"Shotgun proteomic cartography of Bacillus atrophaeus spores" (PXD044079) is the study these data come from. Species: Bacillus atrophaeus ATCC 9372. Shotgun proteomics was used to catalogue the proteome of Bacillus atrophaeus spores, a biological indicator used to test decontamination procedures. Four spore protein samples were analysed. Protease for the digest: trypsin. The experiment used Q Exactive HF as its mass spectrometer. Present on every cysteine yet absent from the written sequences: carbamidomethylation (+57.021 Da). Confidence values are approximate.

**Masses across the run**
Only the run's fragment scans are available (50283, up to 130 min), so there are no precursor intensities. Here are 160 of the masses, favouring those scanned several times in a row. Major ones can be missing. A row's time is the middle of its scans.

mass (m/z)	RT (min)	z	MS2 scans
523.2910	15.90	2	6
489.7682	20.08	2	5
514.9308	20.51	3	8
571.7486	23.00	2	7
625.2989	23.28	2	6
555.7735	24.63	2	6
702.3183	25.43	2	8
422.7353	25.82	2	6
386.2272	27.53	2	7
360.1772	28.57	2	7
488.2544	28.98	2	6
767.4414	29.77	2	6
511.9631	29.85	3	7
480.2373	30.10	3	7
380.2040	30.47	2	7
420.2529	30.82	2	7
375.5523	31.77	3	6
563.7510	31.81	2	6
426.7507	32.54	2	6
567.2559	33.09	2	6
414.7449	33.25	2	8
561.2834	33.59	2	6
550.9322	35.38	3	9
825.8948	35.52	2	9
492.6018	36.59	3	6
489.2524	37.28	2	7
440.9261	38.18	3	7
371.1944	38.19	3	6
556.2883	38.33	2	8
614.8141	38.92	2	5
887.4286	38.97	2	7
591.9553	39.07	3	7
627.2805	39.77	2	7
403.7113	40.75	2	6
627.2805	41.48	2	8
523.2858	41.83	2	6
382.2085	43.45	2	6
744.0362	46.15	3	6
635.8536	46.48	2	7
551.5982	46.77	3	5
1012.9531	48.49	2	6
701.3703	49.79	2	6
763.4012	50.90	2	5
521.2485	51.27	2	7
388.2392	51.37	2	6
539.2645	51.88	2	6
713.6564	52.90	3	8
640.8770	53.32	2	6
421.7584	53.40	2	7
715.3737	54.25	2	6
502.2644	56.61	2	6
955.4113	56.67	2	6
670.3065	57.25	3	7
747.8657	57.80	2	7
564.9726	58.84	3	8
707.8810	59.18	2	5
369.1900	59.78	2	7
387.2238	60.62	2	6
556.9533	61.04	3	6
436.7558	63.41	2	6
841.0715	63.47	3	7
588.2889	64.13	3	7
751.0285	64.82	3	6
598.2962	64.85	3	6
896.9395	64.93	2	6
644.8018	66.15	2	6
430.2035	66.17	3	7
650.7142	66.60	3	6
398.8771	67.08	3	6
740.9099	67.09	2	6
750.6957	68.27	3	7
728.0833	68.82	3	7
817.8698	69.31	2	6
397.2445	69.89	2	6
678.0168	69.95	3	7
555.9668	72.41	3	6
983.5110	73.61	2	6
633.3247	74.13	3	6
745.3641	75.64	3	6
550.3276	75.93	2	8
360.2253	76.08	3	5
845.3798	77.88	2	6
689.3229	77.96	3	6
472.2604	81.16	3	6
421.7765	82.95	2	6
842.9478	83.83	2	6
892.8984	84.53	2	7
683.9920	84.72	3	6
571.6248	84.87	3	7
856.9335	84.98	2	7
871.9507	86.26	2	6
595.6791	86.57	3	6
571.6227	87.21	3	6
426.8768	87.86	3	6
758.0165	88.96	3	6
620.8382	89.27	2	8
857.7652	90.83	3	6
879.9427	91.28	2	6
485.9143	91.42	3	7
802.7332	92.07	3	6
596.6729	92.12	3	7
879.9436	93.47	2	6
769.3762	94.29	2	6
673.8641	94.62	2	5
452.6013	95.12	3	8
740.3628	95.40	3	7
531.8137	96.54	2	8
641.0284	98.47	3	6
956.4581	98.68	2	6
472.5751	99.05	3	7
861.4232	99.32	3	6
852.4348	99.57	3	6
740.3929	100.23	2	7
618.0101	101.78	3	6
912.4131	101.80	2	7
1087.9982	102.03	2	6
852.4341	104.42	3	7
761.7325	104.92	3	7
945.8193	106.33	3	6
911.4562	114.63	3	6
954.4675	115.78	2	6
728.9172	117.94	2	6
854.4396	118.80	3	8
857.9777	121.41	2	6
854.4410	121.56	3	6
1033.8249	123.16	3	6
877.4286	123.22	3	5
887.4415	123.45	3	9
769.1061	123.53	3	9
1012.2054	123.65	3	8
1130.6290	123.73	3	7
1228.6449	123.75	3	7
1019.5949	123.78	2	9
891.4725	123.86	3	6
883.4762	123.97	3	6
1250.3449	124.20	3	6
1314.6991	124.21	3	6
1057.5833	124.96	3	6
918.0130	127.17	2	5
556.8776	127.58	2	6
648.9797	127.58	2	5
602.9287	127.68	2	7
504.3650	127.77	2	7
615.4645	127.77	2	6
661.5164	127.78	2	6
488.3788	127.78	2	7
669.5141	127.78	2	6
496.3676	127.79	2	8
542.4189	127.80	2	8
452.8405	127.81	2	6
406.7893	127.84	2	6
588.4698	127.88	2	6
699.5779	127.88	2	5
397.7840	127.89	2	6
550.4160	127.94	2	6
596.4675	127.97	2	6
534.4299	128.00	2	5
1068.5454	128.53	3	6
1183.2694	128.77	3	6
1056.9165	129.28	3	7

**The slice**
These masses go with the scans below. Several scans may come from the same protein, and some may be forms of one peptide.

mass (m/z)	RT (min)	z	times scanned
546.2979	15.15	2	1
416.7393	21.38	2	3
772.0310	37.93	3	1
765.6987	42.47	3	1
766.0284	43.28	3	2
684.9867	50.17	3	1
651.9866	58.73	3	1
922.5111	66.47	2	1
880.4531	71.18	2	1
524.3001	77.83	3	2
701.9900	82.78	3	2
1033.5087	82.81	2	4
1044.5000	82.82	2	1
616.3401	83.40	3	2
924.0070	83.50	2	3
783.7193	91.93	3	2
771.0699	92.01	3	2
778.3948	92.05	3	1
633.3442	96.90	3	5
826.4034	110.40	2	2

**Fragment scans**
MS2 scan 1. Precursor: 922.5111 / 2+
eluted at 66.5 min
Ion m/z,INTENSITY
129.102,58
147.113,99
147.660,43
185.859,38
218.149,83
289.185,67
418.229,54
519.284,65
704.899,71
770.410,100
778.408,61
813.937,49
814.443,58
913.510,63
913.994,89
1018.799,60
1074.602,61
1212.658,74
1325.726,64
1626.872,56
Suggested sequence: RLKEQDLSIELTEAAK, 90%
Fragment matches: y1 (147.113), y2 (218.149), y3 (289.185), y4 (418.229), y5 (519.284), y10 (1074.602), b6 (770.410), b10 (1212.658), b11 (1325.726), b13++ (778.408), b14 (1626.872), b14++ (813.937), y1-H2O (129.102), b12-H2O++ (704.899), prec-H2O++ (913.510), prec-NH3++ (913.994), b14++ 13C (814.443)

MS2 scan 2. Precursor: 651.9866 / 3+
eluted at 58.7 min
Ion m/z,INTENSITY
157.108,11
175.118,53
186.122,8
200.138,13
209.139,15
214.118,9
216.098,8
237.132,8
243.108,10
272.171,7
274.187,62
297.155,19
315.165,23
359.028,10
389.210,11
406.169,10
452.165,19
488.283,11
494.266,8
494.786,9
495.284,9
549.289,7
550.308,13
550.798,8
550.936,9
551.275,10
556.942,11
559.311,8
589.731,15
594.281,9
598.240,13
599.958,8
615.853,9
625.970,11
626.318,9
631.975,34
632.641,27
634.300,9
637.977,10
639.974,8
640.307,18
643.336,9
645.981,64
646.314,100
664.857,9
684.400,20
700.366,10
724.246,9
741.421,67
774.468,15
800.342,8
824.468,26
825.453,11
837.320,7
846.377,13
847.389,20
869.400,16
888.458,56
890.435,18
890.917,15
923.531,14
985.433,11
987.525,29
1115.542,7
Suggested sequence: VADEGVDLEYGARPLRR and a calcium ion in place of two protons (+37.947 Da), position not fixed by the fragments, 40%
Fragment matches: y1 (175.118), y8++ (494.786), y9++ (559.311), y10++ (615.853), b7 (724.246), b8 (837.320), b16++ (890.435), y1-H2O (157.108), y9-H2O++ (550.308), y9-NH3++ (550.798), y11-NH3++ (664.857), prec-H2O+++ (645.981), prec-NH3+++ (646.314), y8++ 13C (495.284)

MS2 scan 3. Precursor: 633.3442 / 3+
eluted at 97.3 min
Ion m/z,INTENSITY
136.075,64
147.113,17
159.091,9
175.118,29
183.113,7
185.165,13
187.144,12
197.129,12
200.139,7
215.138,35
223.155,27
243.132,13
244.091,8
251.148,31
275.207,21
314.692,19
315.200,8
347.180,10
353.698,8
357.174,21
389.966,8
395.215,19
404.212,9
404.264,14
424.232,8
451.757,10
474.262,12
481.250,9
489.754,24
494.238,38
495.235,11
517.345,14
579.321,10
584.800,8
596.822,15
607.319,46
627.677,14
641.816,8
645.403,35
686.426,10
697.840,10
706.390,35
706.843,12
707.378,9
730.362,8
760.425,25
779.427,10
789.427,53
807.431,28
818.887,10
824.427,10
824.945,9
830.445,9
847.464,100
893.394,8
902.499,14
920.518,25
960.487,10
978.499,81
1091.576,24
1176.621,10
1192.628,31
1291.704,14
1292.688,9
Suggested sequence: HLNEIVTLMSDQLTKR, 99%
Fragment matches: y1 (175.118), y3 (404.264), y4 (517.345), y5 (645.403), y6 (760.425), y7 (847.464), y7++ (424.232), y8 (978.499), y8++ (489.754), y9 (1091.576), y10 (1192.628), y10++ (596.822), y11 (1291.704), y14++ (824.427), b2 (251.148), b4 (494.238), b5 (607.319), b6 (706.390), b6++ (353.698), b7 (807.431), b8 (920.518), y5-NH3++ (314.692), y7-NH3 (830.445), y8-H2O (960.487), y8-NH3++ (481.250), b3-H2O (347.180), b7-H2O (789.427), b7-H2O++ (395.215), b8-H2O (902.499), b8-H2O++ (451.757), a2 (223.155), a5 (579.321), prec-NH3+++ (627.677), int(TL-CO) (187.144), int(TL-H2O) (197.129), int(TL) (215.138), int(EI) (243.132), int(NE) (244.091), int(LNE) (357.174)

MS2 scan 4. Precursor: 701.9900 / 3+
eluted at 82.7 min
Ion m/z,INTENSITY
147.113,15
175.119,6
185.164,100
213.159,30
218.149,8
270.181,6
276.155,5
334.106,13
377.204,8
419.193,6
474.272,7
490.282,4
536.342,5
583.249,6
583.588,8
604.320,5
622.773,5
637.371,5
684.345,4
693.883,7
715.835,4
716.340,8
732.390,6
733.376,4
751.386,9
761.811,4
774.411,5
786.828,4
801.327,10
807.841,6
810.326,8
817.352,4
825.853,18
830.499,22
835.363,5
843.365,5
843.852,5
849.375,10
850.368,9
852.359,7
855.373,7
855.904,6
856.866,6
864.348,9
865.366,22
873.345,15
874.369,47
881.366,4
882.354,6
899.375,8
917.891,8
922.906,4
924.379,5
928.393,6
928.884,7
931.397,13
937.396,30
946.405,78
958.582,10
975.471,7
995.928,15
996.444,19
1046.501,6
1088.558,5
Suggested sequence: LVGSPPGYVGYDEGGQLTEK with a calcium ion in place of two protons (+37.947 Da); the site is not settled, 90%
Fragment matches: y1 (147.113), y2 (276.155), y3 (377.204), y4 (490.282), y7 (732.390), y8 (899.375), y15++ (825.853), y16++ (874.369), y17++ (917.891), y18++ (946.405), y19++ (995.928), b2 (213.159), b3 (270.181), y8-H2O (881.366), y8-NH3 (882.354), y16-H2O++ (865.366), y18-H2O++ (937.396), a2 (185.164)

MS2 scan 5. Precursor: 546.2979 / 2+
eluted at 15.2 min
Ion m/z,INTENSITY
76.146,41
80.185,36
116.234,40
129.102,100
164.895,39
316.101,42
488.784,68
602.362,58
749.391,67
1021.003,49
Suggested sequence: DKVM[Oxidation]GELKR, 90%
Fragment matches: y5 (602.362), y6 (749.391), y8++ (488.784)

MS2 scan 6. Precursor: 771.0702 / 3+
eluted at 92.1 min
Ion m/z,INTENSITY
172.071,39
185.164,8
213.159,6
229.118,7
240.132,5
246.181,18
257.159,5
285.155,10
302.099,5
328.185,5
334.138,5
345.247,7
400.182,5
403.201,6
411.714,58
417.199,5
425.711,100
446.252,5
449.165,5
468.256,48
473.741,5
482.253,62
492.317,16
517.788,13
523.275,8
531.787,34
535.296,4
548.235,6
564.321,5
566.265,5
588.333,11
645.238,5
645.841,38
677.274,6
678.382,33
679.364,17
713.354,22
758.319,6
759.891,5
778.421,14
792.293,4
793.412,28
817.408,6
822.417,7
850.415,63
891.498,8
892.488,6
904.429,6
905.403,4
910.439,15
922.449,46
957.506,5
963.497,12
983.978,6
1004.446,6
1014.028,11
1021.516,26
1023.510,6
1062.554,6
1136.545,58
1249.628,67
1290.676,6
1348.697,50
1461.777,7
Suggested sequence: GNIDKGQHIVLDVEDGEFVVK, 99%
Fragment matches: y2 (246.181), y3 (345.247), y4 (492.317), y6 (678.382), y7 (793.412), y8 (922.449), y9 (1021.516), y10 (1136.545), y11 (1249.628), y12 (1348.697), y13 (1461.777), y18++ (1014.028), b2 (172.071), b3 (285.155), b4 (400.182), b7 (713.354), b8 (850.415), b8++ (425.711), b9 (963.497), b9++ (482.253), b10++ (531.787), b11++ (588.333), b12 (1290.676), b12++ (645.841), b14++ (759.891), b15++ (817.408), b17++ (910.439), b18++ (983.978), b8-NH3++ (417.199), b9-NH3++ (473.741), b10-NH3++ (523.275), a3 (257.159), a8 (822.417), int(IV-CO) (185.164), int(IV) (213.159), int(ID) (229.118), int(EDG) (302.099), int(VLD) (328.185), int(GEF) (334.138), int(DGEF) (449.165)

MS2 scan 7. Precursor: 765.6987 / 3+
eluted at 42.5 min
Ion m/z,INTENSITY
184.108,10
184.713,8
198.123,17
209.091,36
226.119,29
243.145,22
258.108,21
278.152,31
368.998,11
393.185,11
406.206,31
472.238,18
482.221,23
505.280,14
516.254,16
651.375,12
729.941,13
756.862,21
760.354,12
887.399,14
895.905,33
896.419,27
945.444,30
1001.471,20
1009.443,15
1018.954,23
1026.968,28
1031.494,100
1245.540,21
Suggested sequence: NKYVGFNVQDETQNHKDMK, 90%
Fragment matches: y2 (278.152), y3 (393.185), y8 (1001.471), y10 (1245.540), y15++ (895.905), y16++ (945.444), y17++ (1026.968), b2 (243.145), b3 (406.206), b4 (505.280), y15-NH3++ (887.399), b2-NH3 (226.119)

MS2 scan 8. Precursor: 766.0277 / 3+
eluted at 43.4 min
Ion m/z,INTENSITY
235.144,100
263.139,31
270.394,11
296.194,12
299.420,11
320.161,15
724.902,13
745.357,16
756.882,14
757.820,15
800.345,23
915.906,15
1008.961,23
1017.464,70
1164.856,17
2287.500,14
Suggested sequence: YVGFNVQDETQNHKDMKDK, 60%
Fragment matches: y17++ (1017.464), b2 (263.139), b3 (320.161), y13-NH3++ (800.345), b17-H2O++ (1008.961), a2 (235.144)

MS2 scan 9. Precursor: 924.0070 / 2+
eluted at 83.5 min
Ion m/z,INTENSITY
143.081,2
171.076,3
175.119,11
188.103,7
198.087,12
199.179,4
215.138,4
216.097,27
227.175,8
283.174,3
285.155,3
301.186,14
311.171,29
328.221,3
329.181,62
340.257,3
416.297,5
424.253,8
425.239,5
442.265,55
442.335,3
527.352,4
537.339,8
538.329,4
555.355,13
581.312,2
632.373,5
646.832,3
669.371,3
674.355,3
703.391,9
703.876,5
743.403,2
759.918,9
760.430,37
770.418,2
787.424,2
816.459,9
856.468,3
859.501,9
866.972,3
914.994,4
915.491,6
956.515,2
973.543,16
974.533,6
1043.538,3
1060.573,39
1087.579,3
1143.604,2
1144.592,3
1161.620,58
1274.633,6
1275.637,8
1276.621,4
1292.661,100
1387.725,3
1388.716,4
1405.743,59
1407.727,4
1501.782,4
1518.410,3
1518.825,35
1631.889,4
Suggested sequence: NTILIMTSNVGASELKR, 99%
Fragment matches: y1 (175.119), y3 (416.297), y5 (632.373), y7 (760.430), y8 (859.501), y9 (973.543), y10 (1060.573), y11 (1161.620), y11++ (581.312), y12 (1292.661), y12++ (646.832), y13 (1405.743), y14 (1518.825), y14++ (759.918), y15++ (816.459), b2 (216.097), b3 (329.181), b4 (442.265), b5 (555.355), b10 (1087.579), b11 (1144.592), y7-NH3 (743.403), y9-NH3 (956.515), y10-NH3 (1043.538), y11-H2O (1143.604), y12-NH3 (1275.637), y13-H2O (1387.725), y13-NH3 (1388.716), b2-H2O (198.087), b3-H2O (311.171), b4-H2O (424.253), b4-NH3 (425.239), b5-H2O (537.339), b5-NH3 (538.329), b6-NH3 (669.371), b7-NH3 (770.418), b8-H2O (856.468), a2 (188.103), a3 (301.186), a5 (527.352), prec-H2O++ (914.994), prec-NH3++ (915.491), int(IL-CO) (199.179), int(TI) (215.138), int(IL) (227.175), int(TIL) (328.221), int(ILI) (340.257)

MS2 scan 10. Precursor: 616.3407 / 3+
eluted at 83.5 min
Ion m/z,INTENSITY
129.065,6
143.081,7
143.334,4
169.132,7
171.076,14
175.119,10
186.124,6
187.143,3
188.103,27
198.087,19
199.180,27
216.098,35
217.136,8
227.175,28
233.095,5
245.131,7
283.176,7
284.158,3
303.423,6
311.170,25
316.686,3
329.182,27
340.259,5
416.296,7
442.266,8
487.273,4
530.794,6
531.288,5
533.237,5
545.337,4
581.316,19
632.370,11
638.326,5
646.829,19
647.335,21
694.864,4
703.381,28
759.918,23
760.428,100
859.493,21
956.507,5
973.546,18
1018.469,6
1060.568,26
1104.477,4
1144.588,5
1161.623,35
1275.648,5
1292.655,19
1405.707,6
The same neutral mass as scan 9, at another charge and at about the same time. Shared peaks include scan 9's y8, y9, y10, y11, y11++, y12, y12++ and y14++.
Suggested sequence: NTILIMTSNVGASELKR, 99%
Fragment matches: y1 (175.119), y3 (416.296), y4 (545.337), y5 (632.370), y5++ (316.686), y7 (760.428), y8 (859.493), y9 (973.546), y9++ (487.273), y10 (1060.568), y10++ (530.794), y11 (1161.623), y11++ (581.316), y12 (1292.655), y12++ (646.829), y13++ (703.381), y14++ (759.918), b2 (216.098), b3 (329.182), b4 (442.266), b11 (1144.588), y9-NH3 (956.507), y12-NH3 (1275.648), y12-NH3++ (638.326), y13-NH3++ (694.864), b2-H2O (198.087), b3-H2O (311.170), a2 (188.103), int(GA) (129.065), int(IL-CO) (199.180), int(IM-CO) (217.136), int(IL) (227.175), int(MT) (233.095), int(IM) (245.131), int(ILI) (340.259), y12++ 13C (647.335)

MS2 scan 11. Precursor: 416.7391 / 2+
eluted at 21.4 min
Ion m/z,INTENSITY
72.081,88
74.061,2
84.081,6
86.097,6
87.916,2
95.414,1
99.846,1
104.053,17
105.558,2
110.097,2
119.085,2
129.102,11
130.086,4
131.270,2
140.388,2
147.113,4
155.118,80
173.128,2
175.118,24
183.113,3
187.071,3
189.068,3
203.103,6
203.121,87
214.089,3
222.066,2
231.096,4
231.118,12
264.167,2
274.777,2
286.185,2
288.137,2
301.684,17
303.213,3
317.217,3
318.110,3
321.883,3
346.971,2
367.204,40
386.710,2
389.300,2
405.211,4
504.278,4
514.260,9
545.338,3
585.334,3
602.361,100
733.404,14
Suggested sequence: VMGELKR, 99%
Fragment matches: y1 (175.118), y2 (303.213), y4 (545.338), y5 (602.361), y5++ (301.684), y6 (733.404), y6++ (367.204), b2 (231.118), b3 (288.137), y2-NH3 (286.185), y4-H2O++ (264.167), y5-NH3 (585.334), a2 (203.121), int(GE) (187.071), int(MG) (189.068), int(MGE) (318.110), Imm-V (72.081), Imm-K-NH3 (84.081), Imm-L/I (86.097), Imm-M (104.053)

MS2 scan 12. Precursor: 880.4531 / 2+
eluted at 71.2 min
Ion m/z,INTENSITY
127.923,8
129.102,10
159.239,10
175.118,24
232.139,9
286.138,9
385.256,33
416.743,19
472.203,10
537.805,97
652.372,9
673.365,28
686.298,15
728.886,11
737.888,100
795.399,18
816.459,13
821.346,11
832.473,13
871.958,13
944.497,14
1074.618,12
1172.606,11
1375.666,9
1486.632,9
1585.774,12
Suggested sequence: VADEGVDLEYGARPLR, 99%
Fragment matches: y1 (175.118), y3 (385.256), y7 (832.473), y9 (1074.618), y9++ (537.805), y12++ (673.365), y13++ (737.888), y14++ (795.399), b3 (286.138), b5 (472.203), b7 (686.298), b15 (1585.774), y8-NH3 (944.497), y10-NH3 (1172.606), y13-H2O++ (728.886)

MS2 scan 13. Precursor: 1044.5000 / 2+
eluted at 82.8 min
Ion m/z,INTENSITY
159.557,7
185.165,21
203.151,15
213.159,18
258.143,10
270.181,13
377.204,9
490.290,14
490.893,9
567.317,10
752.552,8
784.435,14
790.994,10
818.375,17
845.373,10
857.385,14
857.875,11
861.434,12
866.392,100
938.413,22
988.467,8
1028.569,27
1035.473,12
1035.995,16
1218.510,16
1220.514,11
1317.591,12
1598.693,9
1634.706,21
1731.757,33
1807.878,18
Suggested sequence: LVGSPPGYVGYDEGGQLTEK plus a sodium ion in place of a proton (+21.982 Da), site not determined, 40%
Fragment matches: y3 (377.204), y4 (490.290), y8 (861.434), y11 (1218.510), y12 (1317.591), y15 (1634.706), y16 (1731.757), y16++ (866.392), y18++ (938.413), b2 (213.159), b3 (270.181), b16 (1598.693), y2-H2O (258.143), y16-H2O++ (857.385), y16-NH3++ (857.875), a2 (185.165), prec-H2O++ (1035.473), prec-NH3++ (1035.995)

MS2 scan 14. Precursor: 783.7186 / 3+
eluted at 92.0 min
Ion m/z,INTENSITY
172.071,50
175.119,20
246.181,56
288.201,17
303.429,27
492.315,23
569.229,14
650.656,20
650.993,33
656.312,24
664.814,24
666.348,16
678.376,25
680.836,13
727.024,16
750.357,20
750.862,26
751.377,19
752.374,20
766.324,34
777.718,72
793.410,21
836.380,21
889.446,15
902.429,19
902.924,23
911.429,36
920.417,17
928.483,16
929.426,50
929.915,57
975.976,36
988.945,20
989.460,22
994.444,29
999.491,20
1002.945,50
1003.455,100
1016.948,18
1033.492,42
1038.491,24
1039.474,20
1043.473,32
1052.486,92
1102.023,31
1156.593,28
Compared with scan 6, the neutral mass is about 37.95 Da heavier. Shared peaks include scan 6's b2, y2, y4, y6 and y7. Shifted by that mass, divided by the ion's charge: that scan's b12++ to 664.814, b15++ to 836.380, b17++ to 929.426, b18++ to 1002.945.
Suggested sequence: GNIDKGQHIVLDVEDGEFVVK, carrying a calcium ion in place of two protons (+37.947 Da) at an undetermined site, 90%
Fragment matches: y2 (246.181), y4 (492.315), y6 (678.376), y7 (793.410), y13++ (750.357), y16++ (911.429), b2 (172.071), b12++ (664.814), b15++ (836.380), b17++ (929.426), b18++ (1002.945), b19++ (1052.486), b20++ (1102.023), y16-H2O++ (902.429), y16-NH3++ (902.924), b12-NH3++ (656.312), b17-H2O++ (920.417), b18-NH3++ (994.444), b19-H2O++ (1043.473), prec-H2O+++ (777.718), y13++ 13C (750.862), b18++ 13C (1003.455)

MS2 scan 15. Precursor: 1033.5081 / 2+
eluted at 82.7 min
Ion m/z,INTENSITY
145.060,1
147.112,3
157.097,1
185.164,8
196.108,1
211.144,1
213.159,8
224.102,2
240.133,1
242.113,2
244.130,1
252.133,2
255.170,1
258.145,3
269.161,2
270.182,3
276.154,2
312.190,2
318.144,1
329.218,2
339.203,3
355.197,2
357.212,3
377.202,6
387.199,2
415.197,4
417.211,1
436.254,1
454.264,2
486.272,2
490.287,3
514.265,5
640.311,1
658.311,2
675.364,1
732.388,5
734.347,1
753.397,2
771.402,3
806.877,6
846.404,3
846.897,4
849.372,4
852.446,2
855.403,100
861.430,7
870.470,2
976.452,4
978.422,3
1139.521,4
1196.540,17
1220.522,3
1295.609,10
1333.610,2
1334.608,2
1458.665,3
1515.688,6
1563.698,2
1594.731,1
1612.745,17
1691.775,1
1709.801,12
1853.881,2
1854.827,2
Compared with scan 4, the neutral mass is about 37.95 Da lighter. Recurring here: scan 4's b2, b3, y1, y2, y3, y4 and y7. Shifted by that mass, divided by the ion's charge: that scan's y8 to 861.430, y15++ to 806.877, y16++ to 855.403.
Suggested sequence: LVGSPPGYVGYDEGGQLTEK, 99%
Fragment matches: y1 (147.112), y2 (276.154), y3 (377.202), y4 (490.287), y6 (675.364), y7 (732.388), y8 (861.430), y9 (976.452), y10 (1139.521), y11 (1196.540), y12 (1295.609), y13 (1458.665), y14 (1515.688), y15 (1612.745), y15++ (806.877), y16 (1709.801), y16++ (855.403), b2 (213.159), b3 (270.182), b4 (357.212), b5 (454.264), b8 (771.402), b9 (870.470), y2-H2O (258.145), y15-H2O (1594.731), y16-H2O (1691.775), y16-H2O++ (846.404), y16-NH3++ (846.897), b4-H2O (339.203), b5-H2O (436.254), b8-H2O (753.397), a2 (185.164), a4 (329.218), int(GS) (145.060), int(VG) (157.097), int(GSP-H2O) (224.102), int(GSP) (242.113), int(VGS) (244.130), int(PPG) (252.133), int(PGY) (318.144), int(PPGY) (415.197), int(PGYV) (417.211), int(PPGYV) (514.265)

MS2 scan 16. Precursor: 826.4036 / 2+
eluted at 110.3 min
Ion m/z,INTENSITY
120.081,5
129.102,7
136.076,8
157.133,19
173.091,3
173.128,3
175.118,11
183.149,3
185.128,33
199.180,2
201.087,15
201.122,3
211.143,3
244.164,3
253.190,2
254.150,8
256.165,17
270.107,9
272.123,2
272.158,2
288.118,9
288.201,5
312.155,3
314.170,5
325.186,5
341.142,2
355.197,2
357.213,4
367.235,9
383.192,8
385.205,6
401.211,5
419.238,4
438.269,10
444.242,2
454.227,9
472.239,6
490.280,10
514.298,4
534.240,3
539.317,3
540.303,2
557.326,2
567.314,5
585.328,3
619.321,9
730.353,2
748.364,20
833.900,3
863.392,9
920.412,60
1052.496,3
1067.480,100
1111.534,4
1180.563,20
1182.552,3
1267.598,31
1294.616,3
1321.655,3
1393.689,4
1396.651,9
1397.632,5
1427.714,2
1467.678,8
Suggested sequence: ALAESIFGDEEAMIR, 99%
Fragment matches: y1 (175.118), y2 (288.201), y3 (419.238), y4 (490.280), y5 (619.321), y6 (748.364), y7 (863.392), y8 (920.412), y9 (1067.480), y9++ (534.240), y10 (1180.563), y11 (1267.598), y13 (1467.678), b2 (185.128), b3 (256.165), b4 (385.205), b5 (472.239), b6 (585.328), y6-H2O (730.353), b5-H2O (454.227), b6-H2O (567.314), a2 (157.133), a4 (357.213), a5 (444.242), a6 (557.326), int(AE-CO) (173.091), int(SI-CO) (173.128), int(AE) (201.087), int(SI) (201.122), int(AES-H2O) (270.107), int(AES) (288.118), int(LAE) (314.170), Imm-F (120.081)

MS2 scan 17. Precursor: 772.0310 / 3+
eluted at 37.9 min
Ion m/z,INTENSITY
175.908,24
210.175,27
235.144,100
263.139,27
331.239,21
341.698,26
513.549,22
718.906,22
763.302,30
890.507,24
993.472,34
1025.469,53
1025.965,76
Suggested sequence: YVGFNVQDETQNHKDM[Oxidation]KDK picked at isotope +2, 60%
Fragment matches: y17++ (1025.469), b2 (263.139), b17++ (1025.965), y17-CH4SO++ (993.472), a2 (235.144)

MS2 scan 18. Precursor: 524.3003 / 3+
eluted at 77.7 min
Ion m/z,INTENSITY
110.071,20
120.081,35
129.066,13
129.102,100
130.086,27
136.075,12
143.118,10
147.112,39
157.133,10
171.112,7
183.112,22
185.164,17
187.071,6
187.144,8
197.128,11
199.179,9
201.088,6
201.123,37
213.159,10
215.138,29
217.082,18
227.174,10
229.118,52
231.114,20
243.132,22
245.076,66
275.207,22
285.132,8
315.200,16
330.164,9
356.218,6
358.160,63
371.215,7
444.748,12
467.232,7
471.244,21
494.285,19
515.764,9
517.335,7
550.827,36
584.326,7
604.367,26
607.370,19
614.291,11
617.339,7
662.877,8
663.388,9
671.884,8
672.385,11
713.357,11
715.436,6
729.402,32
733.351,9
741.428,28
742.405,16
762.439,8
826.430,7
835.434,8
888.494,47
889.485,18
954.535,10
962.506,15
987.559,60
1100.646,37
Suggested sequence: IDEIIVFHSLEKK, 99%
Fragment matches: y1 (147.112), y2 (275.207), y4 (517.335), y5 (604.367), y6 (741.428), y6++ (371.215), y7 (888.494), y7++ (444.748), y8 (987.559), y8++ (494.285), y9 (1100.646), y9++ (550.827), y10++ (607.370), y11++ (671.884), y12++ (729.402), b2 (229.118), b3 (358.160), b4 (471.244), b5 (584.326), y1-H2O (129.102), y1-NH3 (130.086), y11-H2O++ (662.877), a2 (201.123), a3 (330.164), int(IV-CO) (185.164), int(II-CO) (199.179), int(IV) (213.159), int(EI-CO) (215.138), int(DE-CO) (217.082), int(II) (227.174), int(EI) (243.132), int(DE) (245.076), int(FH) (285.132), int(EII) (356.218), Imm-H (110.071), Imm-F (120.081), y11++ 13C (672.385)

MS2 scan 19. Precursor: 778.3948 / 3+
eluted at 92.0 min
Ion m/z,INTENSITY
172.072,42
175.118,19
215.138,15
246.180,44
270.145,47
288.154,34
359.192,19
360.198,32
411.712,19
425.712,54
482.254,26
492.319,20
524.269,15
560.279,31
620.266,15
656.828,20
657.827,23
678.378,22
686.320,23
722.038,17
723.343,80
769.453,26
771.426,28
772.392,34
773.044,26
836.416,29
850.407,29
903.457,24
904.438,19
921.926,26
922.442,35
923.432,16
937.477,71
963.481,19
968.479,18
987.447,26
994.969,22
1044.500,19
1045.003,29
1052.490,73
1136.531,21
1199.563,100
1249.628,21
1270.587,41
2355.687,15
Suggested sequence: unidentified

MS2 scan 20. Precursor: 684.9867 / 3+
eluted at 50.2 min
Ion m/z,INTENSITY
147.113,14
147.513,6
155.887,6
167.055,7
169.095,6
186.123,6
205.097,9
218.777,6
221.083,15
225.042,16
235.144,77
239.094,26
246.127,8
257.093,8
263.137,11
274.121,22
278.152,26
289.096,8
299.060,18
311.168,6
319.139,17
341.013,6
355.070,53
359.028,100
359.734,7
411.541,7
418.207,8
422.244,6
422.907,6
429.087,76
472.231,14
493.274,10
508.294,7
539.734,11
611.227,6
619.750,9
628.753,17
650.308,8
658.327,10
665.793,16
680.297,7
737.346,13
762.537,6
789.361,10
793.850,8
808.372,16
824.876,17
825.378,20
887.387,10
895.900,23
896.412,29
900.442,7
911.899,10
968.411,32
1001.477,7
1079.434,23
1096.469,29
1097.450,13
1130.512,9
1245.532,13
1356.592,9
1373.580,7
Relative to scan 7, this peptide measures about 242.14 Da lighter. The peaks in common include scan 7's y2, y8, y10 and y15++. Shifted by that mass: scan 7's b4 to 263.137 (b2 here).
Suggested sequence: YVGFNVQDETQNHKDMK, 99%
Fragment matches: y1 (147.113), y2 (278.152), y5 (658.327), y7 (900.442), y8 (1001.477), y9 (1130.512), y10 (1245.532), y11 (1373.580), y13++ (793.850), y15++ (895.900), b2 (263.137), y11-NH3 (1356.592), y15-NH3++ (887.387), a2 (235.144), int(GFN) (319.139), int(VGFN) (418.207)
Probably co-isolated: LCQCAEDAFQK, 2+, precursor 685.30. Ions: b2 (274.121), y4 (493.274), y7 (808.372), y8 (968.411), y9 (1096.469)

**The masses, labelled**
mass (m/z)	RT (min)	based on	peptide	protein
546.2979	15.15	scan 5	DKVM[Oxidation]GELKR	ClpC (A0ABN3ZFB9)
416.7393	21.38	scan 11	VMGELKR	ClpC (A0ABN3ZFB9)
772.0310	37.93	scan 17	YVGFNVQDETQNHKDM[Oxidation]KDK picked at isotope +2 (uncertain)	ClpC (A0ABN3ZFB9), if the peptide is right
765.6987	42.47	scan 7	NKYVGFNVQDETQNHKDMK	ClpC (A0ABN3ZFB9)
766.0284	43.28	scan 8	YVGFNVQDETQNHKDMKDK (uncertain)	ClpC (A0ABN3ZFB9), if the peptide is right
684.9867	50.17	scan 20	YVGFNVQDETQNHKDMK	ClpC (A0ABN3ZFB9)
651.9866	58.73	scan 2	VADEGVDLEYGARPLRR with a calcium ion in place of two protons (+37.947 Da) (unlocalised) (only a guess)	ClpC (A0ABN3ZFB9), if the peptide is right
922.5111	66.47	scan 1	RLKEQDLSIELTEAAK	ClpC (A0ABN3ZFB9)
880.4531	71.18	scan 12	VADEGVDLEYGARPLR	ClpC (A0ABN3ZFB9)
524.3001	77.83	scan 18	IDEIIVFHSLEKK	ClpC (A0ABN3ZFB9)
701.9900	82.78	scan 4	LVGSPPGYVGYDEGGQLTEK with a calcium ion in place of two protons (+37.947 Da) (unlocalised)	ClpC (A0ABN3ZFB9)
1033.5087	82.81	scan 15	LVGSPPGYVGYDEGGQLTEK	ClpC (A0ABN3ZFB9)
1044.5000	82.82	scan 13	LVGSPPGYVGYDEGGQLTEK plus a sodium ion in place of a proton (+21.982 Da), site not determined (only a guess)	ClpC (A0ABN3ZFB9), if the peptide is right
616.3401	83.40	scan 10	NTILIMTSNVGASELKR	ClpC (A0ABN3ZFB9)
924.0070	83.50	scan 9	NTILIMTSNVGASELKR	ClpC (A0ABN3ZFB9)
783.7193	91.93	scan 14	GNIDKGQHIVLDVEDGEFVVK and a calcium ion in place of two protons (+37.947 Da), position not fixed by the fragments	ClpC (A0ABN3ZFB9)
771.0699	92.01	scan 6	GNIDKGQHIVLDVEDGEFVVK	ClpC (A0ABN3ZFB9)
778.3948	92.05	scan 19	unlabelled	-
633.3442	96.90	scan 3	HLNEIVTLMSDQLTKR	ClpC (A0ABN3ZFB9)
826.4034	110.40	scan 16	ALAESIFGDEEAMIR	ClpC (A0ABN3ZFB9)

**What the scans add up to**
- Scans 1, 3, 4, 5, 6, 7, 9, 10, 11, 12, 14, 15, 16, 18 and 20: 12 peptides of ClpC (BATR1942_19040, A0ABN3ZFB9). These scans cover residues 557-571, 586-605, 651-695, 705-748, 751-766 and 784-804 of its 812 residues. Scans 2, 8, 13 and 17 may belong here too.